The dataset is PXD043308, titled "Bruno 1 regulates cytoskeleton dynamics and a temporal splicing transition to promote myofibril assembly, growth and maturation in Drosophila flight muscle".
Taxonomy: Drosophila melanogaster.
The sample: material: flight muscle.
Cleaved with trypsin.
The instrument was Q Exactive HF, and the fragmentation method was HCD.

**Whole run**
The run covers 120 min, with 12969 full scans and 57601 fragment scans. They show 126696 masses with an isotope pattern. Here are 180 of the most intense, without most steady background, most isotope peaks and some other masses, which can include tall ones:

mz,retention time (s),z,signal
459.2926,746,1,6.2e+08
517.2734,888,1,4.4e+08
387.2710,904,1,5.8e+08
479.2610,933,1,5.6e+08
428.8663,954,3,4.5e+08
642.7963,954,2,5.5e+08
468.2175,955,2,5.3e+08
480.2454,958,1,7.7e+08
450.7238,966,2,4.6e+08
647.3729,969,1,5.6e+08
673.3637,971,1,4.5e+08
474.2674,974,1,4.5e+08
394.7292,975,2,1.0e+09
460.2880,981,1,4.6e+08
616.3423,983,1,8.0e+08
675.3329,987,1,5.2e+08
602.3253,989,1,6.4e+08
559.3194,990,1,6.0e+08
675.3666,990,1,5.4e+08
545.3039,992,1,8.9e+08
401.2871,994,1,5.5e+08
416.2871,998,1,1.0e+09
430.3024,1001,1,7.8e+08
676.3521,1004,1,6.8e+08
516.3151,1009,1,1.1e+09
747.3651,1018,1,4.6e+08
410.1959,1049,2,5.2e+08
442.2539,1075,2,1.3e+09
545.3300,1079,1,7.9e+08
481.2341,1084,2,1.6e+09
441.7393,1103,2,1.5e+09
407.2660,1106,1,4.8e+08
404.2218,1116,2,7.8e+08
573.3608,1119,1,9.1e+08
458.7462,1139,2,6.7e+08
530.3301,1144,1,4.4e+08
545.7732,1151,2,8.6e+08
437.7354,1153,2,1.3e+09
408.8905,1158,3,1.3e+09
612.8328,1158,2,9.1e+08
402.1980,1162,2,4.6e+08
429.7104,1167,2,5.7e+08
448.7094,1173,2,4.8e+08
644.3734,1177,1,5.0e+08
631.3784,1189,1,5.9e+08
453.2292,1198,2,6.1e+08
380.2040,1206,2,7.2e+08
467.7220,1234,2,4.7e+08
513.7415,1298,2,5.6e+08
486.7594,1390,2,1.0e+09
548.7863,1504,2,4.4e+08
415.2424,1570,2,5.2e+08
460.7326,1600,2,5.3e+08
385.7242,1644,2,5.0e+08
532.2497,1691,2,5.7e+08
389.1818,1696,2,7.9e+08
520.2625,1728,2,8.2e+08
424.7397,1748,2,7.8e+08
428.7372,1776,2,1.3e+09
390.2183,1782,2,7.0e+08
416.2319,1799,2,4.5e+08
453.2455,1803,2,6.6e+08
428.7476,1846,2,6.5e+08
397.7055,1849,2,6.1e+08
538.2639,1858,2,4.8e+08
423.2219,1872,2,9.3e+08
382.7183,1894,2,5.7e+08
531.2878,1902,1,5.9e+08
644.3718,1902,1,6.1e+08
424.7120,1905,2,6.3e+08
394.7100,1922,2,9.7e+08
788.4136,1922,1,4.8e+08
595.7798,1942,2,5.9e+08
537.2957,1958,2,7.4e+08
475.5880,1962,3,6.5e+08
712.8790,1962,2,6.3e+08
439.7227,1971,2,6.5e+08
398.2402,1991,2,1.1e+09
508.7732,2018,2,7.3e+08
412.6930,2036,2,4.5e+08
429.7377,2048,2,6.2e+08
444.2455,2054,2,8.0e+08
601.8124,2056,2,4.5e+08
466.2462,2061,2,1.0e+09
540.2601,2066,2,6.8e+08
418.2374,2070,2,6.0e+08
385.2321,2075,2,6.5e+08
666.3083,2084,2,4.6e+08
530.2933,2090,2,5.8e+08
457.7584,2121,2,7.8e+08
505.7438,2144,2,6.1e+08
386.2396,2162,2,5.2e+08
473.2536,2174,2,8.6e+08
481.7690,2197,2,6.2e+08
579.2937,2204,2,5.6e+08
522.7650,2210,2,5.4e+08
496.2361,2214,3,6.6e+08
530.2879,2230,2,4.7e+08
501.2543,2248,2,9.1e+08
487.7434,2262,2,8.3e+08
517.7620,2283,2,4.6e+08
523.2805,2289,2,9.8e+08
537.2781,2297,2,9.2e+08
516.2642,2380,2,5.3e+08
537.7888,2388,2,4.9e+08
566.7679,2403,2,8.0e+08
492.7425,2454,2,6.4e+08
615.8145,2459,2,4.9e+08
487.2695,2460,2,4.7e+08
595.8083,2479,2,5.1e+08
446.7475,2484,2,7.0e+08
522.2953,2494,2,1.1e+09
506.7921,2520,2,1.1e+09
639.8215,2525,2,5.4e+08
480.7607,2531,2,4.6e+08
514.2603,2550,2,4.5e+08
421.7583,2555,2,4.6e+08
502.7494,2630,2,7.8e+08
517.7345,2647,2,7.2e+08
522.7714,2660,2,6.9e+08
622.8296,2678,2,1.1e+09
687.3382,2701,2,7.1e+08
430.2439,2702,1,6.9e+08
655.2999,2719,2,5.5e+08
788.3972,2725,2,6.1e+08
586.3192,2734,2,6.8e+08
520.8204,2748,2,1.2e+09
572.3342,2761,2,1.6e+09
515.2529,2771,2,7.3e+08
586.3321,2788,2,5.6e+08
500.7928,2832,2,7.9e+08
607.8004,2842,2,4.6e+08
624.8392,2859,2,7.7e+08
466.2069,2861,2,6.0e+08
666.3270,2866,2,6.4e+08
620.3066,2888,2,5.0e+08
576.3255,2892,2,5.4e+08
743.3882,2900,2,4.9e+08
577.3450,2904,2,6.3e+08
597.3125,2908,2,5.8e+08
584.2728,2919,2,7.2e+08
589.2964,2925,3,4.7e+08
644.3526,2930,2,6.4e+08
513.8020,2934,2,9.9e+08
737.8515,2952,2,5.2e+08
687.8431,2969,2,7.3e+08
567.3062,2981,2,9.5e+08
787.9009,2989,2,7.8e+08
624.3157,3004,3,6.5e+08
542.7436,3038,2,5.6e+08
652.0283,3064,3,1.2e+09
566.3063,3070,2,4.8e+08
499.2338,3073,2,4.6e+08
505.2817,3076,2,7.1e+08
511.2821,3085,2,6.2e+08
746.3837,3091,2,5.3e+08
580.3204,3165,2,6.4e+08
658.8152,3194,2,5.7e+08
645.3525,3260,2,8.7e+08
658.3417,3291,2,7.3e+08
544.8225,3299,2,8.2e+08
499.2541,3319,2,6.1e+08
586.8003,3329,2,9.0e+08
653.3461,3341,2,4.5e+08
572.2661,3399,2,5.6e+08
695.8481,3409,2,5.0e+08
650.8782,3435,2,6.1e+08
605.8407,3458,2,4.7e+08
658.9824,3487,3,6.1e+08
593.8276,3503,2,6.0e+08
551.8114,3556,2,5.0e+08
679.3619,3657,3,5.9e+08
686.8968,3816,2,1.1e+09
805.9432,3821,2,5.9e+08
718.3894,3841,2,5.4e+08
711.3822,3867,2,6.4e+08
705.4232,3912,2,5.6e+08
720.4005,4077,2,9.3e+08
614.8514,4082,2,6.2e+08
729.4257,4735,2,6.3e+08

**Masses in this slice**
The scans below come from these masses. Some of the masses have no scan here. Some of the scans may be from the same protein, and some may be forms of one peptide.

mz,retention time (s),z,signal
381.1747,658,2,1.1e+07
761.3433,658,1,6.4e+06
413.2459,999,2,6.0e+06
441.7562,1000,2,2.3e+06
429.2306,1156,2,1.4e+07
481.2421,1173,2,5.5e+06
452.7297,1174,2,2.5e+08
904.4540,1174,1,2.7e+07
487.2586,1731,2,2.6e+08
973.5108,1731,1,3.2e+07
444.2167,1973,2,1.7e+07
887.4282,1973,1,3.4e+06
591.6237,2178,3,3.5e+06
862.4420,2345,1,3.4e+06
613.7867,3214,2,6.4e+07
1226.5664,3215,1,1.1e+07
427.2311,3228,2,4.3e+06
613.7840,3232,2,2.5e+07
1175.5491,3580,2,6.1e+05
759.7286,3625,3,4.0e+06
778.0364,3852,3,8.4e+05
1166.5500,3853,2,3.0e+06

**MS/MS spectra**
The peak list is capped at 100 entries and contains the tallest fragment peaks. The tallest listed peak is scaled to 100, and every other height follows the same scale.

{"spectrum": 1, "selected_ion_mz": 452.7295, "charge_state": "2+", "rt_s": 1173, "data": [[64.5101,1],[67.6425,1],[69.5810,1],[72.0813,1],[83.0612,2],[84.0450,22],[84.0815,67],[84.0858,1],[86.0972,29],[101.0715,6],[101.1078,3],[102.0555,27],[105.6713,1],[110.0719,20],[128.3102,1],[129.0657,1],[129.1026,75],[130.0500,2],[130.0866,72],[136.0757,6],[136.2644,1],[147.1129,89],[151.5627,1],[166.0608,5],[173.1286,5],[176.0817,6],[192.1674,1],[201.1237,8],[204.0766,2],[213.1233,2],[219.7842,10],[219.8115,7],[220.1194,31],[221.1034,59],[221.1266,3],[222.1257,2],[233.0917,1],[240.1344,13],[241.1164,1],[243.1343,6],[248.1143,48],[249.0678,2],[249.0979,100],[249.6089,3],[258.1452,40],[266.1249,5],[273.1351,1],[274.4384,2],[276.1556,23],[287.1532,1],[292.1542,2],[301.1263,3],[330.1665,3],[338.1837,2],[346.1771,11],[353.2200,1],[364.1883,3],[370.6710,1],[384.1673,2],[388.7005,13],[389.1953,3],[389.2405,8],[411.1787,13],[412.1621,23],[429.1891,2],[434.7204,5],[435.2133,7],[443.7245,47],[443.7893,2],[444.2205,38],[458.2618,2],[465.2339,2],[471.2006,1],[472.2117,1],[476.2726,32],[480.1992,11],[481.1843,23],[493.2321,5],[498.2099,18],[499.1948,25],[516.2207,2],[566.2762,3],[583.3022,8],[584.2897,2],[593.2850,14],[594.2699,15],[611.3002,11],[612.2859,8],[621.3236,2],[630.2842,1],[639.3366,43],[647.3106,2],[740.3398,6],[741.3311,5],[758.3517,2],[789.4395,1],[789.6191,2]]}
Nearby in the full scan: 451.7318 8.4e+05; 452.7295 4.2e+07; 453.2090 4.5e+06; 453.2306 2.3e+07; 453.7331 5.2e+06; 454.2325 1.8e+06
What each peak is: E-H2O immonium = 84.0450, K-NH3 immonium = 84.0815, L/I immonium = 86.0972, a1 = 101.0715, K immonium = 101.1078, E immonium = 102.0555, H immonium = 110.0719, y1-H2O = 129.1026, y1-NH3 = 130.0866, Y immonium = 136.0757, y1 = 147.1129, internal-SL-CO = 173.1286, internal-SL = 201.1237, internal-LE = 243.1343, b2-H2O = 248.1143, b2-NH3 = 249.0979, b4-H2O^2 = 249.6089, y2-H2O = 258.1452, b2 = 266.1249, y2 = 276.1556, internal-SLE = 330.1665, internal-YSL-H2O = 346.1771, internal-YSL = 364.1883, b6-H2O^2 = 370.6710, y6^2 = 388.7005, y3 = 389.2405, b3-H2O = 411.1787, b3-NH3 = 412.1621, b3 = 429.1891, precursor-H2O^2 = 443.7245, precursor-NH3^2 = 444.2205, y4-H2O = 458.2618, y4 = 476.2726, internal-YSLE = 493.2321, b4-H2O = 498.2099, b4-NH3 = 499.1948, b4 = 516.2207, b5-H2O = 611.3002, y5-H2O = 621.3236, y5 = 639.3366, b6-H2O = 740.3398, b6 = 758.3517
ID: QHYSLEK (prob. 0.99)
Source protein: Stretchin-Mlck, isoform R (Strn-Mlck, A1ZA73)

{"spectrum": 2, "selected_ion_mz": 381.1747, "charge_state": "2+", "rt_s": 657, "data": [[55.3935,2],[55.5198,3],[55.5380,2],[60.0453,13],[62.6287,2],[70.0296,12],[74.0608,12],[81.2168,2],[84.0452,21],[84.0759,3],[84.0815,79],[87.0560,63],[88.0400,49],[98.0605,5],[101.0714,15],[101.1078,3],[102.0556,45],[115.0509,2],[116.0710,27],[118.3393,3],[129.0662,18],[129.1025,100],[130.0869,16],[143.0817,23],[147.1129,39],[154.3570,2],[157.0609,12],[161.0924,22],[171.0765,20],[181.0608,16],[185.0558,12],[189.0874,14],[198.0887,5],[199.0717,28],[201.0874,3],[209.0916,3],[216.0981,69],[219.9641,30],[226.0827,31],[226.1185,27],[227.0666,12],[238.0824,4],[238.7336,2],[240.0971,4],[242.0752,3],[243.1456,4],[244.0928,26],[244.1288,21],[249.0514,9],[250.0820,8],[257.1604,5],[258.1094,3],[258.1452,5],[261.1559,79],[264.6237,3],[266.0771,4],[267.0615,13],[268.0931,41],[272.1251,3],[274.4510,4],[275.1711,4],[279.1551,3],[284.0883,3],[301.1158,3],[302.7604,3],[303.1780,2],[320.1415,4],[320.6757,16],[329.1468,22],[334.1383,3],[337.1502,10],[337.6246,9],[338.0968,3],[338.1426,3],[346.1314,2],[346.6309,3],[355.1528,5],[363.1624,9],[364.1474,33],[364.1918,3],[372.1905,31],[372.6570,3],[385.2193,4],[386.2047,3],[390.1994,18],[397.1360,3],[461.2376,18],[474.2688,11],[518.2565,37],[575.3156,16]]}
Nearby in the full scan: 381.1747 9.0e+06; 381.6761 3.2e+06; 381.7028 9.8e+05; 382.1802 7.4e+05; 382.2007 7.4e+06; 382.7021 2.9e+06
What each peak is: E-H2O immonium = 84.0452, K-NH3 immonium = 84.0815, a1 = 87.0560, K immonium = 101.1078, E immonium = 102.0556, y1-H2O = 129.1025, y1-NH3 = 130.0869, y1 = 147.1129, a2 = 216.0981, b2-H2O = 226.0827, b2-NH3 = 227.0666, internal-EGA-H2O = 240.0971, y2-H2O = 243.1456, b2 = 244.0928, y2-NH3 = 244.1288, internal-EGA = 258.1094, y2 = 261.1559, b3-NH3 = 284.0883, b3 = 301.1158, y3-H2O = 372.1905, y3 = 390.1994, y4 = 461.2376, y5 = 518.2565
ID: NEGAENK (prob. 0.98)
Source protein: Stretchin-Mlck, isoform R (Strn-Mlck, A1ZA73)

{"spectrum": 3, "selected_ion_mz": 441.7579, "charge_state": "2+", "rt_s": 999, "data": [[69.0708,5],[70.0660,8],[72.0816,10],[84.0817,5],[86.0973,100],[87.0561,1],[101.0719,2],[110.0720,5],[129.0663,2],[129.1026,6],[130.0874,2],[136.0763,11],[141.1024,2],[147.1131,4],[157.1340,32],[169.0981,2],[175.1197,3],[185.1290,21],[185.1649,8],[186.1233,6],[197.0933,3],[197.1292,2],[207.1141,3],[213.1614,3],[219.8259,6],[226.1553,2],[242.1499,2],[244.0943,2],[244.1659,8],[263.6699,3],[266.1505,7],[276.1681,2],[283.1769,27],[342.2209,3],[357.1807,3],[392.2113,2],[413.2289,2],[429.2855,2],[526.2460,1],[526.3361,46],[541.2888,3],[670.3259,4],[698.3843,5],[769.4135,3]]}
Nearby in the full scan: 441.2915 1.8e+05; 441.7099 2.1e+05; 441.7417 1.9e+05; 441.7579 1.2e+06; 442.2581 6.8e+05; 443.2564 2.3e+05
What each peak is: P immonium = 70.0660, K-NH3 immonium = 84.0817, L/I immonium = 86.0973, internal-AG-CO = 101.0719, internal-AG = 129.0663, y1-H2O = 129.1026, y1-NH3 = 130.0874, y1 = 147.1131, a2 = 157.1340, b2 = 185.1290, y2-H2O = 226.1553, b3 = 242.1499, internal-AGD = 244.0943, y2 = 244.1659, y4^2 = 263.6699, internal-PK[+57.0215] = 283.1769, b4 = 357.1807, y3 = 429.2855, y4 = 526.3361, y6 = 698.3843
ID: IAGDPK[+57.0215]PK (prob. 0.90)
Source protein: Stretchin-Mlck, isoform R (Strn-Mlck, A1ZA73)

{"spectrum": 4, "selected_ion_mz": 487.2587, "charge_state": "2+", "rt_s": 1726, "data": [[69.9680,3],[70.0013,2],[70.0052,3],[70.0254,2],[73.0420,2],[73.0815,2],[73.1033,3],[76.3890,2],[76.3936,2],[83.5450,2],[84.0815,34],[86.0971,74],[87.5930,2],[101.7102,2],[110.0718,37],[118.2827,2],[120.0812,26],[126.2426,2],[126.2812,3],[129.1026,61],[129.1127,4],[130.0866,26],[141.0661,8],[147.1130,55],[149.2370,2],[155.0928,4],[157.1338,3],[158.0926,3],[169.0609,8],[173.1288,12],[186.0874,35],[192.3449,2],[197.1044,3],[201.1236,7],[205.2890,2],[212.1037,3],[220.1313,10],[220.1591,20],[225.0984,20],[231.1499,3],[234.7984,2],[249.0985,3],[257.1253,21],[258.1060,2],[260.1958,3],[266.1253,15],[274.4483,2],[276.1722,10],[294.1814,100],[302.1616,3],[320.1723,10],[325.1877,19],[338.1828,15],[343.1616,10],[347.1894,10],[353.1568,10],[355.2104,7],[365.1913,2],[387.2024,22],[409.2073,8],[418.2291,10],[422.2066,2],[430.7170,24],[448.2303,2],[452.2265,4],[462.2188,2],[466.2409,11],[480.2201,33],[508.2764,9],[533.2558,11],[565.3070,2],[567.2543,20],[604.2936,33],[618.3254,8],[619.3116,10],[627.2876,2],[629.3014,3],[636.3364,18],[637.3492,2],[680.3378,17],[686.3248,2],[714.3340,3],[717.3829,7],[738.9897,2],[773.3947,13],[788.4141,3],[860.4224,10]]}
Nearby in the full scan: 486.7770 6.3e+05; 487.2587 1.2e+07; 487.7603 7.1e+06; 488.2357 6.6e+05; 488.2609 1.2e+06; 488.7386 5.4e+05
What each peak is: K-NH3 immonium = 84.0815, L/I immonium = 86.0971, H immonium = 110.0718, F immonium = 120.0812, y1-H2O = 129.1026, y1-NH3 = 130.0866, y1 = 147.1130, a2 = 173.1288, internal-SH-CO = 197.1044, b2 = 201.1236, internal-SH = 225.0984, internal-HQ = 266.1253, y2-H2O = 276.1722, y2 = 294.1814, b3-H2O = 320.1723, b3 = 338.1828, internal-QVD = 343.1616, internal-SHQ = 353.1568, internal-HQV = 365.1913, y6^2 = 387.2024, y3 = 409.2073, y7-NH3^2 = 422.2066, y7^2 = 430.7170, b4-H2O = 448.2303, internal-SHQV = 452.2265, b4 = 466.2409, internal-HQVD = 480.2201, y4 = 508.2764, b5 = 565.3070, y5-H2O = 618.3254, y5-NH3 = 619.3116, y5 = 636.3364, b6 = 680.3378, y6 = 773.3947, y7 = 860.4224
ID: ISHQVDFK (prob. 0.99)
Source protein: Stretchin-Mlck, isoform R (Strn-Mlck, A1ZA73)

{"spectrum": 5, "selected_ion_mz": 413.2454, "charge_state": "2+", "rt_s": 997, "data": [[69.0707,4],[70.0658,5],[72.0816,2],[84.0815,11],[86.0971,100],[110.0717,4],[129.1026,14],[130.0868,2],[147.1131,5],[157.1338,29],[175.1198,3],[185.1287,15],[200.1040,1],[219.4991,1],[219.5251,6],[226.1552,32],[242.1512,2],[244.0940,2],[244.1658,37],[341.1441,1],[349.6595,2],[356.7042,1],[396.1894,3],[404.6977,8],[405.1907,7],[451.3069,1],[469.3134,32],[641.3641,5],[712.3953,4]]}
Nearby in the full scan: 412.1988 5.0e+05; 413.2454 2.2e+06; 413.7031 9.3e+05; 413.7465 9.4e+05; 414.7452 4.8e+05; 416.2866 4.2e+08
Against scan 3, the neutral mass is about 57.02 Da lighter. The peaks in common include that scan's b2, b3, y1 and y2. Shifted by that mass: that scan's y4 to 469.3134, y6 to 641.3641.
What each peak is: P immonium = 70.0658, K-NH3 immonium = 84.0815, L/I immonium = 86.0971, y1-H2O = 129.1026, y1-NH3 = 130.0868, y1 = 147.1131, a2 = 157.1338, b2 = 185.1287, y2-H2O = 226.1552, b3 = 242.1512, internal-AGD = 244.0940, y2 = 244.1658, internal-AGDP = 341.1441, y7^2 = 356.7042, y4-H2O = 451.3069, y4 = 469.3134, y6 = 641.3641, y7 = 712.3953
ID: IAGDPKPK (prob. 0.99)
Source protein: Stretchin-Mlck, isoform R (Strn-Mlck, A1ZA73)

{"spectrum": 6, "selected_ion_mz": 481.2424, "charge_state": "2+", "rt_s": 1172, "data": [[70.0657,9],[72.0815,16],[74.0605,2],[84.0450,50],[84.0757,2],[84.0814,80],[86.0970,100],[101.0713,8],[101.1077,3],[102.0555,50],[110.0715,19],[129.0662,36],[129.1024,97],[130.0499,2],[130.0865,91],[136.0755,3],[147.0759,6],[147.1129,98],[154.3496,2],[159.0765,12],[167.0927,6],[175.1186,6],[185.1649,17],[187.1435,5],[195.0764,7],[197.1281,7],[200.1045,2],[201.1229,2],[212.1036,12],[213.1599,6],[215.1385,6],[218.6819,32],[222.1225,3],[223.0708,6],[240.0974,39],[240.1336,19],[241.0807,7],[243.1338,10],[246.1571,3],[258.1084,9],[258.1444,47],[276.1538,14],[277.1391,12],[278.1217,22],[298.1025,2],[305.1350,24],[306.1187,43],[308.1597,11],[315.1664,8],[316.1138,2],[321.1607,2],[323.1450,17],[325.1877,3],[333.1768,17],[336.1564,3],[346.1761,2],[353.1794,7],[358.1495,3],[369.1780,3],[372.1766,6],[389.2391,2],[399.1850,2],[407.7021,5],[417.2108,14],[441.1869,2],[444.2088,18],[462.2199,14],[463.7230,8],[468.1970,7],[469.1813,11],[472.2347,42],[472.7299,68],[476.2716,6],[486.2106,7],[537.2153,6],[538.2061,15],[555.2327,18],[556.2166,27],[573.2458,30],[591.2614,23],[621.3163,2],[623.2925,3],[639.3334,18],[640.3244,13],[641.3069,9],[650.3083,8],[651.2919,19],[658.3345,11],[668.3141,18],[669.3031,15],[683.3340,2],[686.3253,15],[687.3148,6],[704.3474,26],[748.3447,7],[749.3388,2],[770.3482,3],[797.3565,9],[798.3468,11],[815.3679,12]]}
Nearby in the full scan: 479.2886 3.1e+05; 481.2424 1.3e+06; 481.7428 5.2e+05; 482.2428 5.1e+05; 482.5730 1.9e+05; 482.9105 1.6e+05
Against scan 1, the neutral mass is about 57.03 Da heavier. The peaks in common include scan 1's y1, y2, y3, y4 and y5. Shifted by that mass, divided by the ion's charge: scan 1's b2 to 323.1450, b3 to 486.2106, b4 to 573.2458, b6 to 815.3679, y6^2 to 417.2108.
What each peak is: E-H2O immonium = 84.0450, K-NH3 immonium = 84.0814, L/I immonium = 86.0970, a1 = 101.0713, K immonium = 101.1077, E immonium = 102.0555, H immonium = 110.0715, y1-H2O = 129.1024, y1-NH3 = 130.0865, Y immonium = 136.0755, y1 = 147.1129, internal-SL = 201.1229, internal-LE-CO = 215.1385, internal-LE = 243.1338, y2-H2O = 258.1444, y2 = 276.1538, b4-H2O^2 = 278.1217, b2-H2O = 305.1350, b2-NH3 = 306.1187, b2 = 323.1450, internal-H[+57.0215]Y = 358.1495, y3 = 389.2391, b6-H2O^2 = 399.1850, y6^2 = 417.2108, b3-H2O = 468.1970, b3-NH3 = 469.1813, precursor-H2O^2 = 472.2347, precursor-NH3^2 = 472.7299, y4 = 476.2716, b3 = 486.2106, b4-H2O = 555.2327, b4-NH3 = 556.2166, b4 = 573.2458, y5 = 639.3334, a5 = 658.3345, b5-H2O = 668.3141, b5-NH3 = 669.3031, b5 = 686.3253, b6-H2O = 797.3565, b6-NH3 = 798.3468, b6 = 815.3679
ID: QH[+57.0215]YSLEK (prob. 0.90)
Source protein: Stretchin-Mlck, isoform R (Strn-Mlck, A1ZA73)

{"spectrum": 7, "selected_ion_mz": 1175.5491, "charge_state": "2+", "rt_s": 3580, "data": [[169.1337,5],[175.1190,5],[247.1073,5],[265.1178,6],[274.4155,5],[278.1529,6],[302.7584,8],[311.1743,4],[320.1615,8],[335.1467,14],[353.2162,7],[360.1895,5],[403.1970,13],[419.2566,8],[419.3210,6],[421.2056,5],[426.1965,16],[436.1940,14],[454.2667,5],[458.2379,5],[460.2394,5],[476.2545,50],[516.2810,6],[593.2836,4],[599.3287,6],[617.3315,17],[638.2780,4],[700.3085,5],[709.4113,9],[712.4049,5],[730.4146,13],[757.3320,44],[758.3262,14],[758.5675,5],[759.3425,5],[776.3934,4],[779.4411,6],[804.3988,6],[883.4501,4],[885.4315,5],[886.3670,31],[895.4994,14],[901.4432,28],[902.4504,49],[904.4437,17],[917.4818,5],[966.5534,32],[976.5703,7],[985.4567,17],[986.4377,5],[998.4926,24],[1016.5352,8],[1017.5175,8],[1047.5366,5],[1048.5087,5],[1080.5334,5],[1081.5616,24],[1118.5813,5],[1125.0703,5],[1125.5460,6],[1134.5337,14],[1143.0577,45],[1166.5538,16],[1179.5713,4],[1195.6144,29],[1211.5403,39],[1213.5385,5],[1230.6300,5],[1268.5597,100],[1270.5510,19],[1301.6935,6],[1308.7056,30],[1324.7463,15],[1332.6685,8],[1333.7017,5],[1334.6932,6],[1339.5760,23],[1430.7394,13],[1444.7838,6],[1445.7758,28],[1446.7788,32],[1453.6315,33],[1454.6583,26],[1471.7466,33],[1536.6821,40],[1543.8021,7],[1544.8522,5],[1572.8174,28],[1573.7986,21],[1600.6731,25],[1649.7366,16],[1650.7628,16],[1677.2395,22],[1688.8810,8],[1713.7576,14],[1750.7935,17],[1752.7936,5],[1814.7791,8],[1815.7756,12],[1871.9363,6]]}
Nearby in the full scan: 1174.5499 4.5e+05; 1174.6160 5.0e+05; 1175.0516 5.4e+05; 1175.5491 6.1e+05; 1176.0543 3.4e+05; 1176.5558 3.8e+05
What each peak is: y1 = 175.1190, b3 = 320.1615, y2 = 335.1467, b4-H2O = 403.1970, b4 = 421.2056, y3 = 436.1940, b5-H2O = 516.2810, b6-H2O = 617.3315, y5 = 700.3085, b7-H2O = 730.4146, y6 = 757.3320, y7 = 886.3670, y8 = 985.4567, b10-CH4SO = 1016.5352, b10 = 1080.5334, y10 = 1211.5403, y11 = 1268.5597, y12 = 1339.5760, y13 = 1453.6315, y14-CH4SO = 1536.6821, y14 = 1600.6731, y15 = 1713.7576, y16 = 1814.7791, y16 isotope = 1815.7756
ID: GVYTLTIM[+15.9949]NAGPEVEGTYTC[+57.0215]R at M+2 (prob. 0.99)
Source protein: Stretchin-Mlck, isoform R (Strn-Mlck, A1ZA73)

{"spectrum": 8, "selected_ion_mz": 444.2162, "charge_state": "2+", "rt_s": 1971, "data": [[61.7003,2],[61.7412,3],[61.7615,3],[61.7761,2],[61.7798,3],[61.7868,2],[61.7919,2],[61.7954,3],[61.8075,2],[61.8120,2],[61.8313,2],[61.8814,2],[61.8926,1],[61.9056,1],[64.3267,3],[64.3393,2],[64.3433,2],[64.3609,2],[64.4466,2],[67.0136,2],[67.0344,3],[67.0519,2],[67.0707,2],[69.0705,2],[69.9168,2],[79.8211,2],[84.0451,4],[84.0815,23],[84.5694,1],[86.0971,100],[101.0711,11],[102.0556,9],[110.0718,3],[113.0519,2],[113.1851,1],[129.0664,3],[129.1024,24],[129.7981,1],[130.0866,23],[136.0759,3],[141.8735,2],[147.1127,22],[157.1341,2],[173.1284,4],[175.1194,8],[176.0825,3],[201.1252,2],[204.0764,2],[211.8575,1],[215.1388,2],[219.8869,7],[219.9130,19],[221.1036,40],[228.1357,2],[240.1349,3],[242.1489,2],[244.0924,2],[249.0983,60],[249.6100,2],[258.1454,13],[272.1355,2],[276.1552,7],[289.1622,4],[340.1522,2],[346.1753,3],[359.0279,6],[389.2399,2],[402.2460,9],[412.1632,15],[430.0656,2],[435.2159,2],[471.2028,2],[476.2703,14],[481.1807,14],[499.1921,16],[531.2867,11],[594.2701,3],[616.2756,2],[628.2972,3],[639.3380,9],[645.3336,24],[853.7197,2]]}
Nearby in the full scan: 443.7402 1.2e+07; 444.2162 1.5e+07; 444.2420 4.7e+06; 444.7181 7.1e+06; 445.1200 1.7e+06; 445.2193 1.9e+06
Compared with scan 1, this peptide measures about 17.03 Da lighter. Recurring here: scan 1's y1, y2, y3, y4 and y5. Moved by the same mass: that scan's b2 to 249.0983, b3 to 412.1632, b4 to 499.1921.
What each peak is: a1 = 84.0451, K-NH3 immonium = 84.0815, L/I immonium = 86.0971, Q immonium = 101.0711, E immonium = 102.0556, H immonium = 110.0718, y1-H2O = 129.1024, y1-NH3 = 130.0866, Y immonium = 136.0759, y1 = 147.1127, internal-SL-CO = 173.1284, internal-SL = 201.1252, a2 = 221.1036, b2 = 249.0983, y2-H2O = 258.1454, y2 = 276.1552, y3 = 389.2399, b3 = 412.1632, precursor-H2O^2 = 435.2159, y4 = 476.2703, b4-H2O = 481.1807, b4 = 499.1921, b5-H2O = 594.2701, y5 = 639.3380
ID: [-17.0265]-QHYSLEK (prob. 0.99)
Source protein: Stretchin-Mlck, isoform R (Strn-Mlck, A1ZA73)
Probable co-eluting peptide: GAINELNR, 2+, precursor 443.74. Ions: b2 = 129.0664, y1 = 175.1194, b3 = 242.1489, y2 = 289.1622, y3 = 402.2460, y4 = 531.2867, y5 = 645.3336

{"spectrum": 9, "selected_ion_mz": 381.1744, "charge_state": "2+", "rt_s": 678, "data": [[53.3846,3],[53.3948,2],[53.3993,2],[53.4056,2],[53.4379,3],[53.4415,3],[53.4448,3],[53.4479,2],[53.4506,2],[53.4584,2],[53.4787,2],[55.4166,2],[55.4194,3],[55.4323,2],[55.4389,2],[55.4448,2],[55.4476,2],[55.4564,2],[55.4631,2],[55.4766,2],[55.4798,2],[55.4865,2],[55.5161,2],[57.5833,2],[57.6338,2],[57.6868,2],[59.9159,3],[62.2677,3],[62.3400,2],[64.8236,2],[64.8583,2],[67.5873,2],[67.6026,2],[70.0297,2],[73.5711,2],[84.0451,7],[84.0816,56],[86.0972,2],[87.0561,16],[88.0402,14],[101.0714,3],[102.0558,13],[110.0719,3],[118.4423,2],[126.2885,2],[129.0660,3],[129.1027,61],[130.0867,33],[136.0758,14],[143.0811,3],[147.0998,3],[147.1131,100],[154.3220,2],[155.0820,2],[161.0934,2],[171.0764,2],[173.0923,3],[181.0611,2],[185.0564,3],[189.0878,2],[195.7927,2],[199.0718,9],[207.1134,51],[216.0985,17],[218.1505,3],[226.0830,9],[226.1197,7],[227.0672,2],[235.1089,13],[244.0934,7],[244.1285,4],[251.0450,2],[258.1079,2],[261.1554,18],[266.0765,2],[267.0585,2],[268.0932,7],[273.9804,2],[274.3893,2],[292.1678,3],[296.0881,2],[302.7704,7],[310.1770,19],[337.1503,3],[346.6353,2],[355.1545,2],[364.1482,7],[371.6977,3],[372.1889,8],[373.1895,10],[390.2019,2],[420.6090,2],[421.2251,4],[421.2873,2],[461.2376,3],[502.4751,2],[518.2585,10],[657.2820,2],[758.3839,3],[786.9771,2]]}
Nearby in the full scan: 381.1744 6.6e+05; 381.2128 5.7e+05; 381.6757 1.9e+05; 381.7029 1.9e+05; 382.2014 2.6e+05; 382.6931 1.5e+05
The same precursor as scan 2 and at about the same time. The peaks in common include that scan's b2, y1, y2, y3, y4 and y5.
What each peak is: E-H2O immonium = 84.0451, K-NH3 immonium = 84.0816, a1 = 87.0561, E immonium = 102.0558, y1-H2O = 129.1027, y1-NH3 = 130.0867, y1 = 147.1131, a2 = 216.0985, b2-H2O = 226.0830, b2-NH3 = 227.0672, b2 = 244.0934, y2-NH3 = 244.1285, internal-EGA = 258.1079, y2 = 261.1554, y3-H2O = 372.1889, y3 = 390.2019, y4 = 461.2376, y5 = 518.2585
ID: NEGAENK (prob. 0.95)
Source protein: Stretchin-Mlck, isoform R (Strn-Mlck, A1ZA73)

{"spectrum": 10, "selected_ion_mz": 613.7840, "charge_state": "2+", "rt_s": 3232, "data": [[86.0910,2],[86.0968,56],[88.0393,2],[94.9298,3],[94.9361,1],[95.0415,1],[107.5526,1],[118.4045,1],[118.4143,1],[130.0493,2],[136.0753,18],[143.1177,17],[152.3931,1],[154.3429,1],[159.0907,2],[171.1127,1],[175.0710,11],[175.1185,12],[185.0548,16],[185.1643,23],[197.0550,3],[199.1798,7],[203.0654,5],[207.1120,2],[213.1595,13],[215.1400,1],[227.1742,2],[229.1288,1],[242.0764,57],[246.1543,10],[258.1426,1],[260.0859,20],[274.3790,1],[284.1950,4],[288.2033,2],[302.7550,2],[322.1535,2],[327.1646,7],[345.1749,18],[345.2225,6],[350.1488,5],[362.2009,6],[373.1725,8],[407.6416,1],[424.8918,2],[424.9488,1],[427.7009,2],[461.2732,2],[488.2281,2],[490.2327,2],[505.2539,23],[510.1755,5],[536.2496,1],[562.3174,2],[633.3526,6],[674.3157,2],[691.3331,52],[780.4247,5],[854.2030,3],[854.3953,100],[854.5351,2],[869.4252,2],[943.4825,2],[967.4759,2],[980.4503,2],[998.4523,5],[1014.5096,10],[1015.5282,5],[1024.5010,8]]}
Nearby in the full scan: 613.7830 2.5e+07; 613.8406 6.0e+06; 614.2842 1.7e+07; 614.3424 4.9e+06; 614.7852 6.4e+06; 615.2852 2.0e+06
What each peak is: L/I immonium = 86.0968, a1 = 88.0393, Y immonium = 136.0753, internal-GI-CO = 143.1177, W immonium = 159.0907, internal-GI = 171.1127, a2 = 175.0710, y1 = 175.1185, b2-H2O = 185.0548, b2 = 203.0654, y2-NH3 = 229.1288, b3-H2O = 242.0764, y2 = 246.1543, internal-SGI = 258.1426, b3 = 260.0859, internal-YW-CO = 322.1535, a4 = 345.1749, y3 = 345.2225, internal-YW = 350.1488, b4 = 373.1725, y6^2 = 427.7009, y4-NH3 = 488.2281, y4 = 505.2539, internal-YWC[+57.0215] = 510.1755, y5 = 691.3331, y6 = 854.3953, y7 = 967.4759, y8 = 1024.5010
ID: DSGIYWC[+57.0215]VAR (prob. 0.99)
Source protein: Stretchin-Mlck, isoform R (Strn-Mlck, A1ZA73)
Probable co-eluting peptide: VIAYFATVGASK, 2+, precursor 613.84. Ions: b2 = 213.1595, b3 = 284.1950, y4 = 362.2009, y5 = 461.2732, y6 = 562.3174, y7 = 633.3526, y8 = 780.4247, y9 = 943.4825

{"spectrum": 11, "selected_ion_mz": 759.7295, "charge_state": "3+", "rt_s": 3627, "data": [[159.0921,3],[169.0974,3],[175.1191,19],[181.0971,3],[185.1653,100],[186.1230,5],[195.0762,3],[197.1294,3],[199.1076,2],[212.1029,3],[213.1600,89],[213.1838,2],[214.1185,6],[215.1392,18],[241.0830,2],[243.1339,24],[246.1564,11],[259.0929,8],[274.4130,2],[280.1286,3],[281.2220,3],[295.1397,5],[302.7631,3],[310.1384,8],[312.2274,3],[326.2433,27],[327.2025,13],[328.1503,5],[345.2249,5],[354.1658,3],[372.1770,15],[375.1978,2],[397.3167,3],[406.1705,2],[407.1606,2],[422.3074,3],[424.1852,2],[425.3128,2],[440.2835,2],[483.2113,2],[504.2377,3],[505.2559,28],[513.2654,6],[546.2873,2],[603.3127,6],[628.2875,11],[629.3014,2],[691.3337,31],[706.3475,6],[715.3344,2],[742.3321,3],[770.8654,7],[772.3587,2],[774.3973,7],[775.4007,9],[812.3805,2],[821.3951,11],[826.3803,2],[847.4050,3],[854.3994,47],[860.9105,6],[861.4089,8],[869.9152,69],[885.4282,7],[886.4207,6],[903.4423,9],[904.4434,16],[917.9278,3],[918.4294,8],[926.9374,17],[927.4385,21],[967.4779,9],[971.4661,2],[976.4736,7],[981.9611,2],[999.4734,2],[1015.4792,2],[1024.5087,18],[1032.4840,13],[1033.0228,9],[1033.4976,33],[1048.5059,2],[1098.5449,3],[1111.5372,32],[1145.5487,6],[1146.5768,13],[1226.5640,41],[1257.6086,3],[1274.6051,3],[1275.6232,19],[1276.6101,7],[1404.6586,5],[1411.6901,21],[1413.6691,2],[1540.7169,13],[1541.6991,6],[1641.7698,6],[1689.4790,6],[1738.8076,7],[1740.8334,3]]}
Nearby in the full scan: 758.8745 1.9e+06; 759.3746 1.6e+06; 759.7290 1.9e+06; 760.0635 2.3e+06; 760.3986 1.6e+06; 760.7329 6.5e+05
Relative to scan 10, this peptide measures about 1050.61 Da heavier. Shared peaks include scan 10's y1, y2, y3, y4, y5, y6, y7 and y8.
What each peak is: W immonium = 159.0921, y1 = 175.1191, internal-PT-H2O = 181.0971, a2 = 185.1653, internal-VN-CO = 186.1230, internal-PT = 199.1076, internal-NP = 212.1029, b2 = 213.1600, internal-VN = 214.1185, y2 = 246.1564, internal-PTE-H2O = 310.1384, internal-VIV = 312.2274, b3 = 326.2433, internal-IVN = 327.2025, internal-PTE = 328.1503, y3 = 345.2249, a4 = 397.3167, b4 = 425.3128, y8-NH3^2 = 504.2377, y4 = 505.2559, internal-PTEK[+57.0215] = 513.2654, y5 = 691.3337, y11^2 = 706.3475, y12^2 = 770.8654, y13-H2O^2 = 812.3805, y13^2 = 821.3951, y6 = 854.3994, y14-H2O^2 = 860.9105, y14-NH3^2 = 861.4089, y14^2 = 869.9152, y15-H2O^2 = 917.9278, y15-NH3^2 = 918.4294, y15^2 = 926.9374, y15^2 isotope = 927.4385, y7 = 967.4779, y16^2 = 976.4736, y8 = 1024.5087, y17^2 = 1033.0228, y9 = 1111.5372, y10 = 1226.5640, y11 = 1411.6901, y12 = 1540.7169, y13 = 1641.7698
ID: LVIVNPTEK[+57.0215]DSGIYWC[+57.0215]VAR (prob. 0.90)
Source protein: Stretchin-Mlck, isoform R (Strn-Mlck, A1ZA73)

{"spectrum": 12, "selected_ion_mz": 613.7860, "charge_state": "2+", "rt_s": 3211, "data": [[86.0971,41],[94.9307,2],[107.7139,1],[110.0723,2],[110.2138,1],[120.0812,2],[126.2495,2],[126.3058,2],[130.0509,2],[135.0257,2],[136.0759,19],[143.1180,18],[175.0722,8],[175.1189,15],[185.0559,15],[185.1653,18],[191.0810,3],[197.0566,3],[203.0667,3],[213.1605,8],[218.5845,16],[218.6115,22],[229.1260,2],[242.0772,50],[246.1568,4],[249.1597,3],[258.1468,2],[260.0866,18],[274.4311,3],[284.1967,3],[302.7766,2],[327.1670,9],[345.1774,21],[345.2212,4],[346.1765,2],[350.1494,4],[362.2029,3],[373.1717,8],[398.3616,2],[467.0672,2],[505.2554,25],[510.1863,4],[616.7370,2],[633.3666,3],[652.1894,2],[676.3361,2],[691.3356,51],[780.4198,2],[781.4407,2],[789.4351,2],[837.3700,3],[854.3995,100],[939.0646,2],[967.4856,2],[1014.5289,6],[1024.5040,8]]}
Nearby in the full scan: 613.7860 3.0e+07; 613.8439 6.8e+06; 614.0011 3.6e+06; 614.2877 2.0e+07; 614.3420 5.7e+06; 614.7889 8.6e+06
The same precursor as scan 10 and at about the same time. Recurring here: that scan's y1, y2, y3, y4, y5, y6, y7 and y8.
What each peak is: L/I immonium = 86.0971, Y immonium = 136.0759, a2 = 175.0722, y1 = 175.1189, b2-H2O = 185.0559, b2 = 203.0667, b3-H2O = 242.0772, y2 = 246.1568, internal-SGI = 258.1468, b3 = 260.0866, a4 = 345.1774, y3 = 345.2212, internal-YW = 350.1494, b4 = 373.1717, y4 = 505.2554, y5 = 691.3356, y6-NH3 = 837.3700, y6 = 854.3995, y7 = 967.4856, y8 = 1024.5040
ID: DSGIYWC[+57.0215]VAR (prob. 0.99)
Source protein: Stretchin-Mlck, isoform R (Strn-Mlck, A1ZA73)

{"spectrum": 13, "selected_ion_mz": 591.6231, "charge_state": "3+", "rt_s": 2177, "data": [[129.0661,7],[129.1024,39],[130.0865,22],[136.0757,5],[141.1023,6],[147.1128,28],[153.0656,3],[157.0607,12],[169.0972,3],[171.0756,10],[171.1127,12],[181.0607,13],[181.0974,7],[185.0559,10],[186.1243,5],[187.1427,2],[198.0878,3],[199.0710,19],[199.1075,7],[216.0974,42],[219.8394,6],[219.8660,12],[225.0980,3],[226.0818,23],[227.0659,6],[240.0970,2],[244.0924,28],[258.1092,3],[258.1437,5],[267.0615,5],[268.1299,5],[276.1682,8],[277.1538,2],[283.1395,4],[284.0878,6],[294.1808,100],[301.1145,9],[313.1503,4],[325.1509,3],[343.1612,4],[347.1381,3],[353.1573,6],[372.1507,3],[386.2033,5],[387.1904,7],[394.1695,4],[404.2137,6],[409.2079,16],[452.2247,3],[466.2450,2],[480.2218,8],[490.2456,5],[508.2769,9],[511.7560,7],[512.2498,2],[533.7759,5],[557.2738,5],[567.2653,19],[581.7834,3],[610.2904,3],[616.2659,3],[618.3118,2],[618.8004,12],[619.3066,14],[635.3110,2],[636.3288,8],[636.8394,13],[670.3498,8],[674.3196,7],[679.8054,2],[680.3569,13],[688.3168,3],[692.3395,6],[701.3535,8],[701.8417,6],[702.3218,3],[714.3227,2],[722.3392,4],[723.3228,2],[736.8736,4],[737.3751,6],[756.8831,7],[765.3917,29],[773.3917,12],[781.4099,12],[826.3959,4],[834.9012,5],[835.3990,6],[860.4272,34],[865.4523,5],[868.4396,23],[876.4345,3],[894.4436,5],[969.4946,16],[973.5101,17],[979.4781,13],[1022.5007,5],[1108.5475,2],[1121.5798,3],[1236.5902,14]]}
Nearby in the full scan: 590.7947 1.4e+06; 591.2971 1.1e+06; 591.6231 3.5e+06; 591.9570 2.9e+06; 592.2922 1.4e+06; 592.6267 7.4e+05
Relative to scan 4, the neutral mass is about 799.34 Da heavier. The peaks in common include that scan's y1, y2, y3, y4, y5, y6 and y7.
What each peak is: internal-GA = 129.0661, y1-H2O = 129.1024, y1-NH3 = 130.0865, y1 = 147.1128, a2 = 216.0974, internal-SH = 225.0980, b2-H2O = 226.0818, b2-NH3 = 227.0659, internal-EGA-H2O = 240.0970, b2 = 244.0924, internal-EGA = 258.1092, y2-H2O = 276.1682, y2-NH3 = 277.1538, b3-NH3 = 284.0878, y2 = 294.1808, b3 = 301.1145, internal-QVD = 343.1612, internal-SHQ = 353.1573, b4 = 372.1507, y3 = 409.2079, internal-SHQV = 452.2247, internal-HQVD = 480.2218, y4 = 508.2769, y5-NH3 = 619.3066, y5 = 636.3288, y10^2 = 636.8394, b12-NH3^2 = 674.3196, y11^2 = 701.3535, y12^2 = 736.8736, y12^2 isotope = 737.3751, y13^2 = 765.3917, y6 = 773.3917, y7 = 860.4272, y8 = 973.5101
ID: NEGAENK[+57.0215]ISHQVDFK (prob. 0.70)
Source protein: Stretchin-Mlck, isoform R (Strn-Mlck, A1ZA73), if the peptide is right

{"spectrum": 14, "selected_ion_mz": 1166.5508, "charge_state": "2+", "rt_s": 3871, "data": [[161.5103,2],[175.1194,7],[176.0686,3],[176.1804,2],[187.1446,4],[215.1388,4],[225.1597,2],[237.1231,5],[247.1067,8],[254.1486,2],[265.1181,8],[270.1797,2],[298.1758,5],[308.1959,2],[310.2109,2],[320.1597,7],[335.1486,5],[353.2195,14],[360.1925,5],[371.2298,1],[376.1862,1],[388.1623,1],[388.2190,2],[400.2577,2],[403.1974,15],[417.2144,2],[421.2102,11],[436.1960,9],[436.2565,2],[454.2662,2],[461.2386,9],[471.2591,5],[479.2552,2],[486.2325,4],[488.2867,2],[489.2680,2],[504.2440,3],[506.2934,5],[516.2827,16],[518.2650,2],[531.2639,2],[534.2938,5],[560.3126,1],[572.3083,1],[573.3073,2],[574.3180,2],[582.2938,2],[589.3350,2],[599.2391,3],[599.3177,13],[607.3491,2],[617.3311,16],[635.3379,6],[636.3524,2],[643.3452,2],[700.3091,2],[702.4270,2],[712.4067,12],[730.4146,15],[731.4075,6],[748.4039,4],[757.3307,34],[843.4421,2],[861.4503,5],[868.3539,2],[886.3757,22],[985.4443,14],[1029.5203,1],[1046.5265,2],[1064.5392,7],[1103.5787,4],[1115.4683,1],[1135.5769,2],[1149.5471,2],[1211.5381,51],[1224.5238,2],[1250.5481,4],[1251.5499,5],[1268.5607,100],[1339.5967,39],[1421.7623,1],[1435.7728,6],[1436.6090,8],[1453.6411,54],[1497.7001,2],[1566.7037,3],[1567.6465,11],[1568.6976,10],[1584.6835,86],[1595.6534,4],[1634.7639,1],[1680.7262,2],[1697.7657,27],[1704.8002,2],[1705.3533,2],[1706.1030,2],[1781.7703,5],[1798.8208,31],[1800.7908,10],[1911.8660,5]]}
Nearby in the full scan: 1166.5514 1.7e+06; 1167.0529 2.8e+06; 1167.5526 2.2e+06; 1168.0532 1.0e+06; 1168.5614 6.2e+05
What each peak is: y1 = 175.1194, internal-TL-CO = 187.1446, internal-TL = 215.1388, internal-YT-CO = 237.1231, internal-YT-H2O = 247.1067, internal-YT = 265.1181, b3 = 320.1597, y2 = 335.1486, b4-H2O = 403.1974, b4 = 421.2102, y3 = 436.1960, b5-H2O = 516.2827, b5 = 534.2938, a6 = 607.3491, b6-H2O = 617.3311, b6 = 635.3379, y5 = 700.3091, b7-H2O = 730.4146, y6 = 757.3307, b8-H2O = 861.4503, y7-H2O = 868.3539, y7 = 886.3757, y8 = 985.4443, b10-H2O = 1046.5265, b10 = 1064.5392, y10 = 1211.5381, y11-H2O = 1250.5481, y11-H2O isotope = 1251.5499, y11 = 1268.5607, y12 = 1339.5967, y13-NH3 = 1436.6090, y13 = 1453.6411, y14-NH3 = 1567.6465, y14 = 1584.6835, y15-NH3 = 1680.7262, y15 = 1697.7657, y16-NH3 = 1781.7703, y16 = 1798.8208
ID: GVYTLTIMNAGPEVEGTYTC[+57.0215]R (prob. 0.99)
Source protein: Stretchin-Mlck, isoform R (Strn-Mlck, A1ZA73)

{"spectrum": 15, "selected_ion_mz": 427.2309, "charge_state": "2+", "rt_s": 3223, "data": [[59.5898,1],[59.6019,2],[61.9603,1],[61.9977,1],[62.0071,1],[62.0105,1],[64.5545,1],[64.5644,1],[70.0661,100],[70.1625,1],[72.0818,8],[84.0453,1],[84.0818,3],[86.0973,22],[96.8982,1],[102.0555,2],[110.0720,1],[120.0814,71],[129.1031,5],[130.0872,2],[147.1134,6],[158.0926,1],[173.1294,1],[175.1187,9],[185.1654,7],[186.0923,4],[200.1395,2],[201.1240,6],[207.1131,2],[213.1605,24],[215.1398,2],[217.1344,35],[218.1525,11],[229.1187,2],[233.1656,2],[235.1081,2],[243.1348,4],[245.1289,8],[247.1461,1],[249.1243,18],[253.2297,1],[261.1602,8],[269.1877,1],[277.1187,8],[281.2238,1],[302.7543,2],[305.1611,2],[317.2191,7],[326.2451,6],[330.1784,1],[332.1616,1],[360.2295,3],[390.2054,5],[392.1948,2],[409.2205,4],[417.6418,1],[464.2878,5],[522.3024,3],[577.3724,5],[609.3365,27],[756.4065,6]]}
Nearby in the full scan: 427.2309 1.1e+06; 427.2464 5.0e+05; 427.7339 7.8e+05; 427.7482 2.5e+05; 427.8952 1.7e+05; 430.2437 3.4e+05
What each peak is: P immonium = 70.0661, L/I immonium = 86.0973, F immonium = 120.0814, y1-NH3 = 158.0926, internal-SL-CO = 173.1294, y1 = 175.1187, internal-SL = 201.1240, internal-FS-CO = 207.1131, a2 = 217.1344, internal-FS = 235.1081, b2 = 245.1289, y2-NH3 = 305.1611, b3 = 332.1616, y3-NH3 = 392.1948, y3 = 409.2205, y4 = 522.3024, y5 = 609.3365, y6 = 756.4065
ID: PFSLSFR (prob. 0.95)
Source protein: Stretchin-Mlck, isoform R (Strn-Mlck, A1ZA73)

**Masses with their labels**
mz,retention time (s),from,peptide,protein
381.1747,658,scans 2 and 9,NEGAENK,Strn-Mlck
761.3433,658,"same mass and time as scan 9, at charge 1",NEGAENK,Strn-Mlck
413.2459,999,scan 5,IAGDPKPK,Strn-Mlck
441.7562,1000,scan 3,IAGDPK[+57.0215]PK,Strn-Mlck
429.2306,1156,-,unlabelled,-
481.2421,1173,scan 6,QH[+57.0215]YSLEK,Strn-Mlck
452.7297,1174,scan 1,QHYSLEK,Strn-Mlck
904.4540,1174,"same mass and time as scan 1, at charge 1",QHYSLEK,Strn-Mlck
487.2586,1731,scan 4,ISHQVDFK,Strn-Mlck
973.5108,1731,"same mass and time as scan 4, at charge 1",ISHQVDFK,Strn-Mlck
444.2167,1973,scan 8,[-17.0265]-QHYSLEK,Strn-Mlck
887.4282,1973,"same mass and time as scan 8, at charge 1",[-17.0265]-QHYSLEK,Strn-Mlck
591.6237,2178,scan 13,NEGAENK[+57.0215]ISHQVDFK (uncertain),"Strn-Mlck, if the peptide is right"
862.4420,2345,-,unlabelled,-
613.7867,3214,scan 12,DSGIYWC[+57.0215]VAR,Strn-Mlck
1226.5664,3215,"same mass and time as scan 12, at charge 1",DSGIYWC[+57.0215]VAR,Strn-Mlck
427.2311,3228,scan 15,PFSLSFR,Strn-Mlck
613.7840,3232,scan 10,DSGIYWC[+57.0215]VAR,Strn-Mlck
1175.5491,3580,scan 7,GVYTLTIM[+15.9949]NAGPEVEGTYTC[+57.0215]R at M+2,Strn-Mlck
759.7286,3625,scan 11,LVIVNPTEK[+57.0215]DSGIYWC[+57.0215]VAR,Strn-Mlck
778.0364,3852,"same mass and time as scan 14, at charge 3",GVYTLTIMNAGPEVEGTYTC[+57.0215]R,Strn-Mlck
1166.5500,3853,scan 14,GVYTLTIMNAGPEVEGTYTC[+57.0215]R,Strn-Mlck

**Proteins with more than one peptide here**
- Scans 1, 2, 3, 4, 5, 6, 7, 8, 9, 10, 11, 12, 14 and 15: 8 peptides of Stretchin-Mlck, isoform R (Strn-Mlck, A1ZA73). These scans cover residues 1666-1699, 1702-1708, 1773-1793 and 1837-1851 of its 1918 residues. Scan 13 may belong here too.